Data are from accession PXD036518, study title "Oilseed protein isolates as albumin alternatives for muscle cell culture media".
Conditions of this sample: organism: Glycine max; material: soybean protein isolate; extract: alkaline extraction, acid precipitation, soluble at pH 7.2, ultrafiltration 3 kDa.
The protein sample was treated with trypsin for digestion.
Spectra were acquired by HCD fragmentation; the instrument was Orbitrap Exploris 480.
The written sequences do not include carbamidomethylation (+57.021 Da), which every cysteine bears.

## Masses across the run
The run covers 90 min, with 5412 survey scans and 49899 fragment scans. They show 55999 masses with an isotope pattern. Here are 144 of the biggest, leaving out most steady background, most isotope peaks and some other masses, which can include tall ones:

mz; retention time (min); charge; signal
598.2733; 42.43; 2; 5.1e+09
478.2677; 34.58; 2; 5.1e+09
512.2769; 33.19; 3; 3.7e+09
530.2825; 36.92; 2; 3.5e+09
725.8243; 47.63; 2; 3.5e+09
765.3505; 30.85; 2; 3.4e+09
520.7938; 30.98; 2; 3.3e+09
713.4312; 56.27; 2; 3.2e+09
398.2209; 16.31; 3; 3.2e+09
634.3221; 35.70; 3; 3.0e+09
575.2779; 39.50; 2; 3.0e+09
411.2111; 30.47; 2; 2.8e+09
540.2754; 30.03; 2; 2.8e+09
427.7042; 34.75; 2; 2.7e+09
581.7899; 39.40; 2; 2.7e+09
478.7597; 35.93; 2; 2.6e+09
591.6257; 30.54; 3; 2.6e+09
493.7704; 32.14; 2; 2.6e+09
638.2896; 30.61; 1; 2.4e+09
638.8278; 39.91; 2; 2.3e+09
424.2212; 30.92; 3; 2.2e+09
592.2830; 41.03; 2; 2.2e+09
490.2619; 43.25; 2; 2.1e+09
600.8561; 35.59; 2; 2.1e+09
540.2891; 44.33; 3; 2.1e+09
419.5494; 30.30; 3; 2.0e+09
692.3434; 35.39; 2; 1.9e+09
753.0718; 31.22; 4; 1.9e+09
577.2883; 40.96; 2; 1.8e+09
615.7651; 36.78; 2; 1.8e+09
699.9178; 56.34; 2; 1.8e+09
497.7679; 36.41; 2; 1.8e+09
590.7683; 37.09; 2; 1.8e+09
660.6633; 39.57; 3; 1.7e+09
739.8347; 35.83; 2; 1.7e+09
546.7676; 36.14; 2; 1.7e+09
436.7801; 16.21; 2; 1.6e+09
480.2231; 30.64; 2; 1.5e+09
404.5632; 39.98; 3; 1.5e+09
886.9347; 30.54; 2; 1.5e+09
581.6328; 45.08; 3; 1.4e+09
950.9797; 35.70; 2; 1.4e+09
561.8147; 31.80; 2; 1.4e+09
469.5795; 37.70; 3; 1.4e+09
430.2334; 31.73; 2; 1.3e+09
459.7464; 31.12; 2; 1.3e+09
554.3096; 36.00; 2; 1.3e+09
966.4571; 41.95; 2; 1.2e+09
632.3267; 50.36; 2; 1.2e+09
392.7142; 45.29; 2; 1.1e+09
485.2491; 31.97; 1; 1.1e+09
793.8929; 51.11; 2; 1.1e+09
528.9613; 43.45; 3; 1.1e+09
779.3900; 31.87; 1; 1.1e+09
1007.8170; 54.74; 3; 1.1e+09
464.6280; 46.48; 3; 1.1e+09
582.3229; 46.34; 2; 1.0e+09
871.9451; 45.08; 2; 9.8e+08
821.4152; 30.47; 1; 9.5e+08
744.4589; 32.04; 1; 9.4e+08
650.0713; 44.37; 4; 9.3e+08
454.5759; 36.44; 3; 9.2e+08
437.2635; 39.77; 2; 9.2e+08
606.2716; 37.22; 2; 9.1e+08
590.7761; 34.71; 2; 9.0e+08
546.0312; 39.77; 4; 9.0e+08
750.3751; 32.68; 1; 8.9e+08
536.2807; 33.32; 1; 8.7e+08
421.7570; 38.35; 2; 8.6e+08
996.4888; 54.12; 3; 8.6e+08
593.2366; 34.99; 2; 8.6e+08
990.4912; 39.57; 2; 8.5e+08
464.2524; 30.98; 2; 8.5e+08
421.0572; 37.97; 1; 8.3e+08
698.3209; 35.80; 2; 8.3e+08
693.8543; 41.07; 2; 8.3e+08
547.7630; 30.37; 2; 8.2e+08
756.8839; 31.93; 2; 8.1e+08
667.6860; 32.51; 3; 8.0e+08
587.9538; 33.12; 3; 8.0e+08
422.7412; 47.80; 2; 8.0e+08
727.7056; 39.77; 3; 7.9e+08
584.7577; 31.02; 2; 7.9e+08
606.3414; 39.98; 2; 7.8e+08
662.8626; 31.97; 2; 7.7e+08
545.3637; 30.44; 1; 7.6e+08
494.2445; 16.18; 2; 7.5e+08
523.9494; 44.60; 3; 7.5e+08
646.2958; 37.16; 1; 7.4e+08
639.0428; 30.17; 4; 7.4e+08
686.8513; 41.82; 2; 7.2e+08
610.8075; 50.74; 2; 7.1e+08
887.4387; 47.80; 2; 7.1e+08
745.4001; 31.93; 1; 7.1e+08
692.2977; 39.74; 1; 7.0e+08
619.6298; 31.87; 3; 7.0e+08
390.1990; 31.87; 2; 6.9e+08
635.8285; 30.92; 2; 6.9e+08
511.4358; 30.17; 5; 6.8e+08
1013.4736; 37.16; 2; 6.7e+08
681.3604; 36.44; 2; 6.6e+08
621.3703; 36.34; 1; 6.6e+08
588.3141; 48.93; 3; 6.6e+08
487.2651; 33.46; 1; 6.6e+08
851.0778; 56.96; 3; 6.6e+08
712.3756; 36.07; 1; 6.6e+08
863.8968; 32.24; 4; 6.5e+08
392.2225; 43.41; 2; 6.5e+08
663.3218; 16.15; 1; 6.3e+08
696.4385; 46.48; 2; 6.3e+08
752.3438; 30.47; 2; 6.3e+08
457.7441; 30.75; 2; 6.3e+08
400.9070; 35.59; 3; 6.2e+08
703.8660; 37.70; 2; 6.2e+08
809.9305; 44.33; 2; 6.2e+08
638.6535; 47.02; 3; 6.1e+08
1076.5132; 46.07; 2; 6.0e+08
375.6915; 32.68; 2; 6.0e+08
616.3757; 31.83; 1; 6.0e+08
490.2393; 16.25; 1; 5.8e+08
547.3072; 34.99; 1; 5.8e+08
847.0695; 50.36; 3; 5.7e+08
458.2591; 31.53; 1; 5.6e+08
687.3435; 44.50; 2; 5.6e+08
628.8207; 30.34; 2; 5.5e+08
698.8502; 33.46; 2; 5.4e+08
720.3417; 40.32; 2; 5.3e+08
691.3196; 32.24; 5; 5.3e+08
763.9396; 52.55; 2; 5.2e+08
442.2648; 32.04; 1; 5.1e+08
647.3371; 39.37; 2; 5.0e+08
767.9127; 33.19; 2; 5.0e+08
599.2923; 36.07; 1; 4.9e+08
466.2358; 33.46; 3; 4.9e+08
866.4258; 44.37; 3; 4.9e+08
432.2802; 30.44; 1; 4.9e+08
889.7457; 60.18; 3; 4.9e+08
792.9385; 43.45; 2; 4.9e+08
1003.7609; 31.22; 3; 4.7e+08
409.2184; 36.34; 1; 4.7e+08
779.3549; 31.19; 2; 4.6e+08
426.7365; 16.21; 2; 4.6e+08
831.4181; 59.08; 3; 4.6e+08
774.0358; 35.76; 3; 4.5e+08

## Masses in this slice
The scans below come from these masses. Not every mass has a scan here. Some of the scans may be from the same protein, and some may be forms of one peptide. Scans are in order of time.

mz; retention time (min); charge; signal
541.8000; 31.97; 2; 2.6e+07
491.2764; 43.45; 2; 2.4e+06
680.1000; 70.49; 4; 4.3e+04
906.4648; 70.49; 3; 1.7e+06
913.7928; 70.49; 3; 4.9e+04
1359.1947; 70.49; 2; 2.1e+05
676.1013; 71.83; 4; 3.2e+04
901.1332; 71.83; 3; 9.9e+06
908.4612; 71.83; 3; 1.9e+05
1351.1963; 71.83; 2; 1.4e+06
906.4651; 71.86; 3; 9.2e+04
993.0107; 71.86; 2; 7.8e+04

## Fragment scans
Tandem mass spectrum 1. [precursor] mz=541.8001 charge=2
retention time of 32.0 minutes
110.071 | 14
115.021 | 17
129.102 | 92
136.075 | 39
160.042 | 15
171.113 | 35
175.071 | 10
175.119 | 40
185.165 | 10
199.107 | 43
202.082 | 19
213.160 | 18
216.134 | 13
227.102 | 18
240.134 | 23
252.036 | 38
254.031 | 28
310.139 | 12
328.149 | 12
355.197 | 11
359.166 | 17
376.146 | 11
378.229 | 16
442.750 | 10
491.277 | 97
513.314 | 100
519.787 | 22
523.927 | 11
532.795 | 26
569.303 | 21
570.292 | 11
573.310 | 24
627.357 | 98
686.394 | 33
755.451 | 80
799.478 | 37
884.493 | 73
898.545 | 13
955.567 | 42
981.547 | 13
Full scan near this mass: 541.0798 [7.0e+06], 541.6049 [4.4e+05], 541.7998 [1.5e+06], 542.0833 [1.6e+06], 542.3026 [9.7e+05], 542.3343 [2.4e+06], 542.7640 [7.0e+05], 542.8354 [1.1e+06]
Fragment annotation:
171.113	a2
175.119	y1
199.107	b2
227.102	int(PE)
310.139	b3-H2O
328.149	b3
355.197	int(PEK)
378.229	y6++
442.750	y7++
491.277	y8++
513.314	y4
532.795	precursor-H2O++
570.292	b5
627.357	y5
755.451	y6
884.493	y7
981.547	y8
Best candidate: TPEKNPQLR, confident, 99%

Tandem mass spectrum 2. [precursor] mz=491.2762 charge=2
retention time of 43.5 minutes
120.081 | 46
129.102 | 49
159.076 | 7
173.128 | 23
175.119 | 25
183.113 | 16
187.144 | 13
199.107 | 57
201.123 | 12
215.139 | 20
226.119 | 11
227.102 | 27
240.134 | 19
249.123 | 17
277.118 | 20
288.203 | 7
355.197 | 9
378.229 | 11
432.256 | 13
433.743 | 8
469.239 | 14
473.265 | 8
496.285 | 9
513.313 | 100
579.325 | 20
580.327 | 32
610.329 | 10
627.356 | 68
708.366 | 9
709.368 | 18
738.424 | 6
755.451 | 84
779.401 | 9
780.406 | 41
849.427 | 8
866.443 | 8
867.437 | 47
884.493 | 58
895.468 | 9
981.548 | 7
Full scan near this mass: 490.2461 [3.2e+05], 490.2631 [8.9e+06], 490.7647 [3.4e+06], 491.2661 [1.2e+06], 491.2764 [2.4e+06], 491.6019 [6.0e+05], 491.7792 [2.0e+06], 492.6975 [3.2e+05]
Compared with scan 1, the neutral mass is about 101.05 Da lighter. The peaks in common include that scan's y1, y4, y5, y6, y6++ and y7. Shifted by that mass: scan 1's b3 to 227.102 (b2 here), b5 to 469.239 (b4 here).
Fragment annotation:
175.119	y1
199.107	a2
226.119	b4-H2O++
227.102	b2
288.203	y2
355.197	b3
378.229	y6++
433.743	y7-H2O++
469.239	b4
496.285	y4-NH3
513.313	y4
610.329	y5-NH3
627.356	y5
738.424	y6-NH3
755.451	y6
884.493	y7
981.548	precursor
Best candidate: PEKNPQLR, confident, 99%

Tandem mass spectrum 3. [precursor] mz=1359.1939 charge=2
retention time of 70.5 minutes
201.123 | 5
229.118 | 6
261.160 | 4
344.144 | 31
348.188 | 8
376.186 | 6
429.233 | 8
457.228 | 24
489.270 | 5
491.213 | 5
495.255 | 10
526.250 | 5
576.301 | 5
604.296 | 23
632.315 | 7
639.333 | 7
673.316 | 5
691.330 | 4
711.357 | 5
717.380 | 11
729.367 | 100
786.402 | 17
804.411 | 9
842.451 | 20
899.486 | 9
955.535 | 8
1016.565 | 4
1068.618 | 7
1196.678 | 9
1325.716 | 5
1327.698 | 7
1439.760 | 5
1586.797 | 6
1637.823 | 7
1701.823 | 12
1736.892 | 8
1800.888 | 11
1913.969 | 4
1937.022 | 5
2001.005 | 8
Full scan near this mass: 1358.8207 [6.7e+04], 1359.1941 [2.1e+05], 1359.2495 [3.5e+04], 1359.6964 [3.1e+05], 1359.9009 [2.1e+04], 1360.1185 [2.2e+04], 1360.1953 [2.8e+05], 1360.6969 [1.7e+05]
Fragment annotation:
201.123	a2
229.118	b2
261.160	int(IF)
344.144	b3
348.188	y3
376.186	int(DIF)
429.233	a4
457.228	b4
489.270	int(LDIF)
495.255	y4
576.301	a5
604.296	b5
632.315	y5
711.357	y6-H2O
717.380	b6
729.367	y6
786.402	b7-H2O
804.411	b7
842.451	y7
899.486	b8-H2O
955.535	y8
1016.565	b9
1068.618	y9
1196.678	y11
1325.716	y12
1439.760	y13
1586.797	y14
1637.823	y15-CH4SO
1701.823	y15
1736.892	y16-CH4SO
1800.888	y16
1913.969	y17
2001.005	y18
Best candidate: DLDIFLSIVDM[Oxidation]NEGALLLPHFNSK, confident, 99%

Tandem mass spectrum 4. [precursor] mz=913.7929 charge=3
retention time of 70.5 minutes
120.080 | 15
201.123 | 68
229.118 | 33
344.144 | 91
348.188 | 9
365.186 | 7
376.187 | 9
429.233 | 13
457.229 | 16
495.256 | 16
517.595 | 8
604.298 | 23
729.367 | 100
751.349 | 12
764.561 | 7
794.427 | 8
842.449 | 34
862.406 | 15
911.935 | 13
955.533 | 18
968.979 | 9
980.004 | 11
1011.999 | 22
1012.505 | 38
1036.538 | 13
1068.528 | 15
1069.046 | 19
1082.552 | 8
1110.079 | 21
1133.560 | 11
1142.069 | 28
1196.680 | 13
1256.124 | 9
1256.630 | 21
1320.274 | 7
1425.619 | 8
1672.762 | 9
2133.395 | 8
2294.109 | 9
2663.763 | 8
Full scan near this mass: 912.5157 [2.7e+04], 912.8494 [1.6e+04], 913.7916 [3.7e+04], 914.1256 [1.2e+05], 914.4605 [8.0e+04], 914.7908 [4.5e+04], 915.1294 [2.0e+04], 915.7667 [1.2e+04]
Compared with scan 3, this peptide measures about 21.98 Da heavier. Shared peaks include scan 3's b4, b5, y3, y4, y6, y7, y8 and y11.
Fragment annotation:
120.080	imm F
201.123	a2
229.118	b2
344.144	b3
348.188	y3
365.186	y6++
376.187	int(DIF)
429.233	a4
457.229	b4
495.256	y4
604.298	b5
729.367	y6
842.449	y7
862.406	y15++
911.935	y16++
955.533	y8
980.004	y18-CH4SO++
1011.999	y18++
1012.505	y18++ iso1
1036.538	y19-CH4SO++
1068.528	y19++
1110.079	y20-CH4SO++
1133.560	y20-NH3++
1142.069	y20++
1196.680	y11
1256.124	y22++
1256.630	y22++ iso1
Best candidate: DLDIFLSIVDM[Oxidation]NEGALLLPHFNSK with a sodium ion in place of a proton (+21.982 Da) (unlocalised), probable, 90%

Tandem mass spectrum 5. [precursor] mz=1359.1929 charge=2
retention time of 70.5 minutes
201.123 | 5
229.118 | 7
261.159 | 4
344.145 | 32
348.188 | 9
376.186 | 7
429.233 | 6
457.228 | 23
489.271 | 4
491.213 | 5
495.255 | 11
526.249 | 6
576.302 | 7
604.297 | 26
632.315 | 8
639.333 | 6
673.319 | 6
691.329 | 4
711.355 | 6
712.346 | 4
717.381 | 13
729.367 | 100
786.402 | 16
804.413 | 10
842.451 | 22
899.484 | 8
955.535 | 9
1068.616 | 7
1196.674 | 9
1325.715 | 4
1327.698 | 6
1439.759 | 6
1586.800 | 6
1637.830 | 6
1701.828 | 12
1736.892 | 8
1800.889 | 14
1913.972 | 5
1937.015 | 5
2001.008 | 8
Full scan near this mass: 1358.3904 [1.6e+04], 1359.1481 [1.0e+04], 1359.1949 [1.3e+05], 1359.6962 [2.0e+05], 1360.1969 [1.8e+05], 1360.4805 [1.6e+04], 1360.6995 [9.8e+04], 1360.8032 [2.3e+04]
The same precursor as scan 3 and at about the same time. Recurring here: that scan's y11, y12, y13, y14, y15, y16, y17 and y18.
Fragment annotation:
201.123	a2
229.118	b2
261.159	int(IF)
344.145	b3
348.188	y3
376.186	int(DIF)
429.233	a4
457.228	b4
489.271	int(LDIF)
495.255	y4
576.302	a5
604.297	b5
632.315	y5
711.355	y6-H2O
712.346	y6-NH3
717.381	b6
729.367	y6
786.402	b7-H2O
804.413	b7
842.451	y7
899.484	b8-H2O
955.535	y8
1068.616	y9
1196.674	y11
1325.715	y12
1439.759	y13
1586.800	y14
1637.830	y15-CH4SO
1701.828	y15
1736.892	y16-CH4SO
1800.889	y16
1913.972	y17
1937.015	y18-CH4SO
2001.008	y18
Best candidate: DLDIFLSIVDM[Oxidation]NEGALLLPHFNSK, confident, 99%

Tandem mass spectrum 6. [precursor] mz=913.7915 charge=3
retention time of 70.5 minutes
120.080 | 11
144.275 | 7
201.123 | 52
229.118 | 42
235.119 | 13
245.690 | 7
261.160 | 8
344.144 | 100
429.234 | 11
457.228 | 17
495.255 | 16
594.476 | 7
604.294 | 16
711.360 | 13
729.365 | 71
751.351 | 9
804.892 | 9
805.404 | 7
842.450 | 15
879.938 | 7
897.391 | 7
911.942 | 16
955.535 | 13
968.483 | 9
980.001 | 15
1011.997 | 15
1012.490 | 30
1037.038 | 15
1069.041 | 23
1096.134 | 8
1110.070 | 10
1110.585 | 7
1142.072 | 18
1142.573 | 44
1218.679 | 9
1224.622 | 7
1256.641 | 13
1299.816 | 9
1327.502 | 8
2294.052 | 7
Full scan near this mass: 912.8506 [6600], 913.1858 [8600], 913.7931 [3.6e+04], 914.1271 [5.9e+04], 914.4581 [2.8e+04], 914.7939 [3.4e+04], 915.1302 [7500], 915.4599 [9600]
Same precursor as scan 4 and at about the same time. A modification may sit on another residue here, which would move the fragments between the two sites. Recurring here: that scan's b5, y4, y6, y7, y8, y16++, y18++ and y20++.
Fragment annotation:
120.080	imm F
201.123	a2
229.118	b2
235.119	int(PH)
261.160	int(IF)
344.144	b3
429.234	a4
457.228	b4
495.255	y4
604.294	b5
711.360	y6-H2O
729.365	y6
804.892	y14++
842.450	y7
879.938	y16-CH4SO++
911.942	y16++
955.535	y8
968.483	y17++
980.001	y18-CH4SO++
1011.997	y18++
1110.070	y20-CH4SO++
1142.072	y20++
1142.573	y20++ iso1
Best candidate: DLDIFLSIVDM[Oxidation]NEGALLLPHFNSK + a sodium ion in place of a proton (+21.982 Da) (site open), probable, 90%

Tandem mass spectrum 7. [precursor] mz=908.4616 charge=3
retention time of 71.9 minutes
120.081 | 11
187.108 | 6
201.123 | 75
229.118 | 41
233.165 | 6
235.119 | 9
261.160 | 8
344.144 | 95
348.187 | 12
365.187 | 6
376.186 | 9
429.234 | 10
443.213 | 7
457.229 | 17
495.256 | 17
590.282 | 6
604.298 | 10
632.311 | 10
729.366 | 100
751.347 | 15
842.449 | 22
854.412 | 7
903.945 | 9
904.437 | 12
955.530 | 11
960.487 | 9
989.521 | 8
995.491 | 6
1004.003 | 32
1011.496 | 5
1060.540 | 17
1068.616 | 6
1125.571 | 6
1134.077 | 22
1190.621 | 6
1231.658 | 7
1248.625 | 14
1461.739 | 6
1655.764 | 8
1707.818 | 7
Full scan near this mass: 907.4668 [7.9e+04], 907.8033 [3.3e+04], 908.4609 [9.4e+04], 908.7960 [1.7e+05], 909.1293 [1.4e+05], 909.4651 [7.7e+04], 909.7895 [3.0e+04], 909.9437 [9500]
Against scan 6, this peptide measures about 15.99 Da lighter. Recurring here: that scan's b2, b3, b4, b5, y4, y6, y7 and y8. Moved by the same mass, divided by the ion's charge: that scan's y16++ to 903.945, y17++ to 960.487, y18++ to 1004.003, y20++ to 1134.077.
Fragment annotation:
120.081	imm F
201.123	a2
229.118	b2
233.165	int(IF-CO)
235.119	int(PH)
261.160	int(IF)
344.144	b3
348.187	y3
365.187	y6++
376.186	int(DIF)
429.234	a4
457.229	b4
495.256	y4
604.298	b5
632.311	y5
729.366	y6
842.449	y7
854.412	y15++
903.945	y16++
955.530	y8
960.487	y17++
995.491	y18-NH3++
1004.003	y18++
1060.540	y19++
1068.616	y9
1125.571	y20-NH3++
1134.077	y20++
1190.621	y21++
1461.739	y13
1655.764	b15
1707.818	y15
Best candidate: DLDIFLSIVDMNEGALLLPHFNSK, carrying a sodium ion in place of a proton (+21.982 Da) at an undetermined site, probable, 90%

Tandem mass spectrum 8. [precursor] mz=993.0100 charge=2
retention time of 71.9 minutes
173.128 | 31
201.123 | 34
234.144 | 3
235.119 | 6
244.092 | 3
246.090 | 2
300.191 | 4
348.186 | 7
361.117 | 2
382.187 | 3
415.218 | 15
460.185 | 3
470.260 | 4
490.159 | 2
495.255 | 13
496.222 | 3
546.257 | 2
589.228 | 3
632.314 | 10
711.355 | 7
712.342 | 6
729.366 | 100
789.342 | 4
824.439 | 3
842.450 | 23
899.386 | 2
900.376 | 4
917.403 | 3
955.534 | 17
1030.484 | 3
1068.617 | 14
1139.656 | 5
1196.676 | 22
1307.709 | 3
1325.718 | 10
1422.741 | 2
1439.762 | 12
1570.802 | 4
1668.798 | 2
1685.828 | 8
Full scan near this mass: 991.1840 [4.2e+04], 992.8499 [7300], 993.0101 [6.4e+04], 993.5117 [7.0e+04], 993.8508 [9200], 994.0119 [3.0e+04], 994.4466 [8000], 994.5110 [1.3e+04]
Against scan 5, the neutral mass is about 732.37 Da lighter. The peaks in common include that scan's y5, y6, y7, y8, y9, y11, y12 and y13.
Fragment annotation:
173.128	a2
201.123	b2
234.144	y2
235.119	int(PH)
244.092	int(NE)
246.090	int(MN)
300.191	b3
348.186	y3
361.117	int(DMN)
382.187	int(PHF)
415.218	b4
460.185	int(VDMN)
490.159	int(DMNE)
495.255	y4
546.257	b5
632.314	y5
711.355	y6-H2O
712.342	y6-NH3
729.366	y6
789.342	b7
824.439	y7-H2O
842.450	y7
899.386	b9-H2O
900.376	b9-NH3
917.403	b9
955.534	y8
1030.484	b10
1068.617	y9
1139.656	y10
1196.676	y11
1307.709	y12-H2O
1325.718	y12
1422.741	y13-NH3
1439.762	y13
1570.802	y14
1668.798	y15-NH3
1685.828	y15
Best candidate: SIVDMNEGALLLPHFNSK, confident, 99%

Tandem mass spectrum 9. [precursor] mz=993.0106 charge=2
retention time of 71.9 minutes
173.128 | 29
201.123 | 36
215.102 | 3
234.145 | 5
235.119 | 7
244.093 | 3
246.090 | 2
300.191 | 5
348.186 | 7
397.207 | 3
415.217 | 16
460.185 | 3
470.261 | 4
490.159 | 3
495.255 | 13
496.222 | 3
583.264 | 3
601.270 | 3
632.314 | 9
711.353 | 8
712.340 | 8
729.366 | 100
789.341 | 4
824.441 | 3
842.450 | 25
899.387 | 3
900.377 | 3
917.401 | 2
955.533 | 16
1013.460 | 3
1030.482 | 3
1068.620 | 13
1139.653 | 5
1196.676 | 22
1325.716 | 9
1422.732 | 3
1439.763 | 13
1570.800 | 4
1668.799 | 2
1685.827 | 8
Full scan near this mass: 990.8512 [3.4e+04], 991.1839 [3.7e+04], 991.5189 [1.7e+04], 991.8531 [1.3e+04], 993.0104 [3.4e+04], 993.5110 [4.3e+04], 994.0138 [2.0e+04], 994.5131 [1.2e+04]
Same precursor as scan 8 and at about the same time. The peaks in common include that scan's y8, y9, y10, y11, y12, y13, y14 and y15.
Fragment annotation:
173.128	a2
201.123	b2
215.102	int(VD)
234.145	y2
235.119	int(PH)
244.093	int(NE)
246.090	int(MN)
300.191	b3
348.186	y3
397.207	b4-H2O
415.217	b4
460.185	int(VDMN)
490.159	int(DMNE)
495.255	y4
583.264	int(PHFNS)
632.314	y5
711.353	y6-H2O
712.340	y6-NH3
729.366	y6
789.341	b7
824.441	y7-H2O
842.450	y7
899.387	b9-H2O
900.377	b9-NH3
917.401	b9
955.533	y8
1013.460	b10-NH3
1030.482	b10
1068.620	y9
1139.653	y10
1196.676	y11
1325.716	y12
1422.732	y13-NH3
1439.763	y13
1570.800	y14
1668.799	y15-NH3
1685.827	y15
Best candidate: SIVDMNEGALLLPHFNSK, confident, 99%

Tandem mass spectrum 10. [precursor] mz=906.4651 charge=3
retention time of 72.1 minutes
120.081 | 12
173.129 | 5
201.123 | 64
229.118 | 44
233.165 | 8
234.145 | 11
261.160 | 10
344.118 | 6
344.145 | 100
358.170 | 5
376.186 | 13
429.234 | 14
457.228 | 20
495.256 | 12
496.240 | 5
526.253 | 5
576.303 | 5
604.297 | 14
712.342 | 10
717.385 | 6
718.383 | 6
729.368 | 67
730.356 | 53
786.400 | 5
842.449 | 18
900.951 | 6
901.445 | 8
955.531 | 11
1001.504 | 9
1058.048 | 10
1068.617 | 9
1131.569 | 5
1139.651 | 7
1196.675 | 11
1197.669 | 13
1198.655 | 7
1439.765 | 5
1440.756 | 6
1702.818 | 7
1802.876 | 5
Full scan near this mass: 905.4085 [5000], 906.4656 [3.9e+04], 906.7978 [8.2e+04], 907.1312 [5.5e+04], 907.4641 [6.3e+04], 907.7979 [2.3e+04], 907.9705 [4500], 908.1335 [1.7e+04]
The same neutral mass as scan 3, in a different charge state, but 2 min later. The peaks in common include scan 3's b6, y4, y6, y7, y8, y9, y11 and y13.
Fragment annotation:
120.081	imm F
201.123	a2
229.118	b2
233.165	int(IF-CO)
234.145	y2
261.160	int(IF)
344.145	b3
376.186	int(DIF)
429.234	a4
457.228	b4
495.256	y4
576.303	a5
604.297	b5
712.342	y6-NH3
717.385	b6
729.368	y6
786.400	b7-H2O
842.449	y7
900.951	y16++
901.445	y16++ iso1
955.531	y8
1068.617	y9
1139.651	y10
1196.675	y11
1197.669	y11 iso1
1439.765	y13
Best candidate: DLDIFLSIVDM[Oxidation]NEGALLLPHFNSK, confident, 99%

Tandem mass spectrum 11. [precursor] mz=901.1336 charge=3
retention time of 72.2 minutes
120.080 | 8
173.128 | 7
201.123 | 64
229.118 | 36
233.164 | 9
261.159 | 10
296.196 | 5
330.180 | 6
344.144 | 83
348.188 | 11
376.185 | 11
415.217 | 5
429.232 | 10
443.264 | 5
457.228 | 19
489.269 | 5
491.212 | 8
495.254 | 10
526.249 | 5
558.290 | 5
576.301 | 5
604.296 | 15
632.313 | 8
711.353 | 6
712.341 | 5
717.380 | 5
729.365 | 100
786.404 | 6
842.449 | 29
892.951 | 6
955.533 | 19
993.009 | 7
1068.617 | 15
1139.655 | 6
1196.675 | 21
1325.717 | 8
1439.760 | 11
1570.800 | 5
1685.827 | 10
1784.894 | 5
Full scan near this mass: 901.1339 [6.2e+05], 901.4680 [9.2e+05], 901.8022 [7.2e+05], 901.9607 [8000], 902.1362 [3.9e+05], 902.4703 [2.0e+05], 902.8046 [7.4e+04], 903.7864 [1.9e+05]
Relative to scan 5, this peptide measures about 15.99 Da lighter. Recurring here: that scan's y5, y6, y7, y8, y9, y11, y12 and y13. Moved by the same mass: scan 5's y14 to 1570.800, y15 to 1685.827, y16 to 1784.894.
Fragment annotation:
120.080	imm F
201.123	a2
229.118	b2
233.164	int(IF-CO)
261.159	int(IF)
330.180	y3-H2O
344.144	b3
348.188	y3
376.185	int(DIF)
415.217	int(SIVD)
429.232	a4
457.228	b4
489.269	int(LDIF)
495.254	y4
576.301	a5
604.296	b5
632.313	y5
711.353	y6-H2O
712.341	y6-NH3
717.380	b6
729.365	y6
786.404	b7-H2O
842.449	y7
892.951	y16++
955.533	y8
993.009	y18++
1068.617	y9
1139.655	y10
1196.675	y11
1325.717	y12
1439.760	y13
1570.800	y14
1685.827	y15
1784.894	y16
Best candidate: DLDIFLSIVDMNEGALLLPHFNSK, confident, 99%

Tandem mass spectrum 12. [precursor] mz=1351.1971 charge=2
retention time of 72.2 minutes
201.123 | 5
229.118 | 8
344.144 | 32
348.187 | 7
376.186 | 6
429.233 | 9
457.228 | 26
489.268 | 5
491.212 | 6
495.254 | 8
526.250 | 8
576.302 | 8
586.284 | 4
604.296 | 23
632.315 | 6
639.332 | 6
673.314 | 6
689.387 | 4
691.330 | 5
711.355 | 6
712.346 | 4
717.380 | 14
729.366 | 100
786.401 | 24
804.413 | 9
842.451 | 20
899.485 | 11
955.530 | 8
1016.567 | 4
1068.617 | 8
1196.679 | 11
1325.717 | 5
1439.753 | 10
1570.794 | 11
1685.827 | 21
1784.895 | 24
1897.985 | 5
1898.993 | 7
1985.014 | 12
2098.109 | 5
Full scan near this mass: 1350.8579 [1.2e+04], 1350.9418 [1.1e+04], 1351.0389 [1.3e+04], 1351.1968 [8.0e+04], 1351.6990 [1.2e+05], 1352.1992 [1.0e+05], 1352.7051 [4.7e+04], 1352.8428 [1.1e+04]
Same neutral mass as scan 11, at another charge and at about the same time. Recurring here: scan 11's y8, y9, y11, y12, y13, y14, y15 and y16.
Fragment annotation:
201.123	a2
229.118	b2
344.144	b3
348.187	y3
376.186	int(DIF)
429.233	a4
457.228	b4
489.268	int(LDIF)
495.254	y4
576.302	a5
586.284	b5-H2O
604.296	b5
632.315	y5
689.387	a6
711.355	y6-H2O
712.346	y6-NH3
717.380	b6
729.366	y6
786.401	b7-H2O
804.413	b7
842.451	y7
899.485	b8-H2O
955.530	y8
1016.567	b9
1068.617	y9
1196.679	y11
1325.717	y12
1439.753	y13
1570.794	y14
1685.827	y15
1784.895	y16
1897.985	y17
1898.993	y17 iso1
1985.014	y18
2098.109	y19
Best candidate: DLDIFLSIVDMNEGALLLPHFNSK, confident, 99%

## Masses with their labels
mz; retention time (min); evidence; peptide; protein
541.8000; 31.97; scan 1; TPEKNPQLR; CG-3 (or a close relative)
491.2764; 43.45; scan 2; PEKNPQLR; CG-3 (or a close relative)
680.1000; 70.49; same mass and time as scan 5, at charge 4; DLDIFLSIVDM[Oxidation]NEGALLLPHFNSK; CG-3
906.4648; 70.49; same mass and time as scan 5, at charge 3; DLDIFLSIVDM[Oxidation]NEGALLLPHFNSK; CG-3
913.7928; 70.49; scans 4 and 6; DLDIFLSIVDM[Oxidation]NEGALLLPHFNSK, carrying a sodium ion in place of a proton (+21.982 Da) at an undetermined site; CG-3
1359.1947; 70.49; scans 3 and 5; DLDIFLSIVDM[Oxidation]NEGALLLPHFNSK; CG-3
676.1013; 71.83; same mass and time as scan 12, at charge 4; DLDIFLSIVDMNEGALLLPHFNSK; CG-3
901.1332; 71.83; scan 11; DLDIFLSIVDMNEGALLLPHFNSK; CG-3
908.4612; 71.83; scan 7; DLDIFLSIVDMNEGALLLPHFNSK, carrying a sodium ion in place of a proton (+21.982 Da) at an undetermined site; CG-3
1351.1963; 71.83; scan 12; DLDIFLSIVDMNEGALLLPHFNSK; CG-3
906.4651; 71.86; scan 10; DLDIFLSIVDM[Oxidation]NEGALLLPHFNSK; CG-3
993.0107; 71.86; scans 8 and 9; SIVDMNEGALLLPHFNSK; CG-3

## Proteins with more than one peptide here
- Scans 1, 2, 3, 4, 5, 6, 7, 8, 9, 10, 11 and 12: 4 peptides of Beta-conglycinin alpha subunit 1 (CG-3, P0DO16). These scans cover residues 426-458 of its 605 residues. 2 of the peptides could also come from a close relative.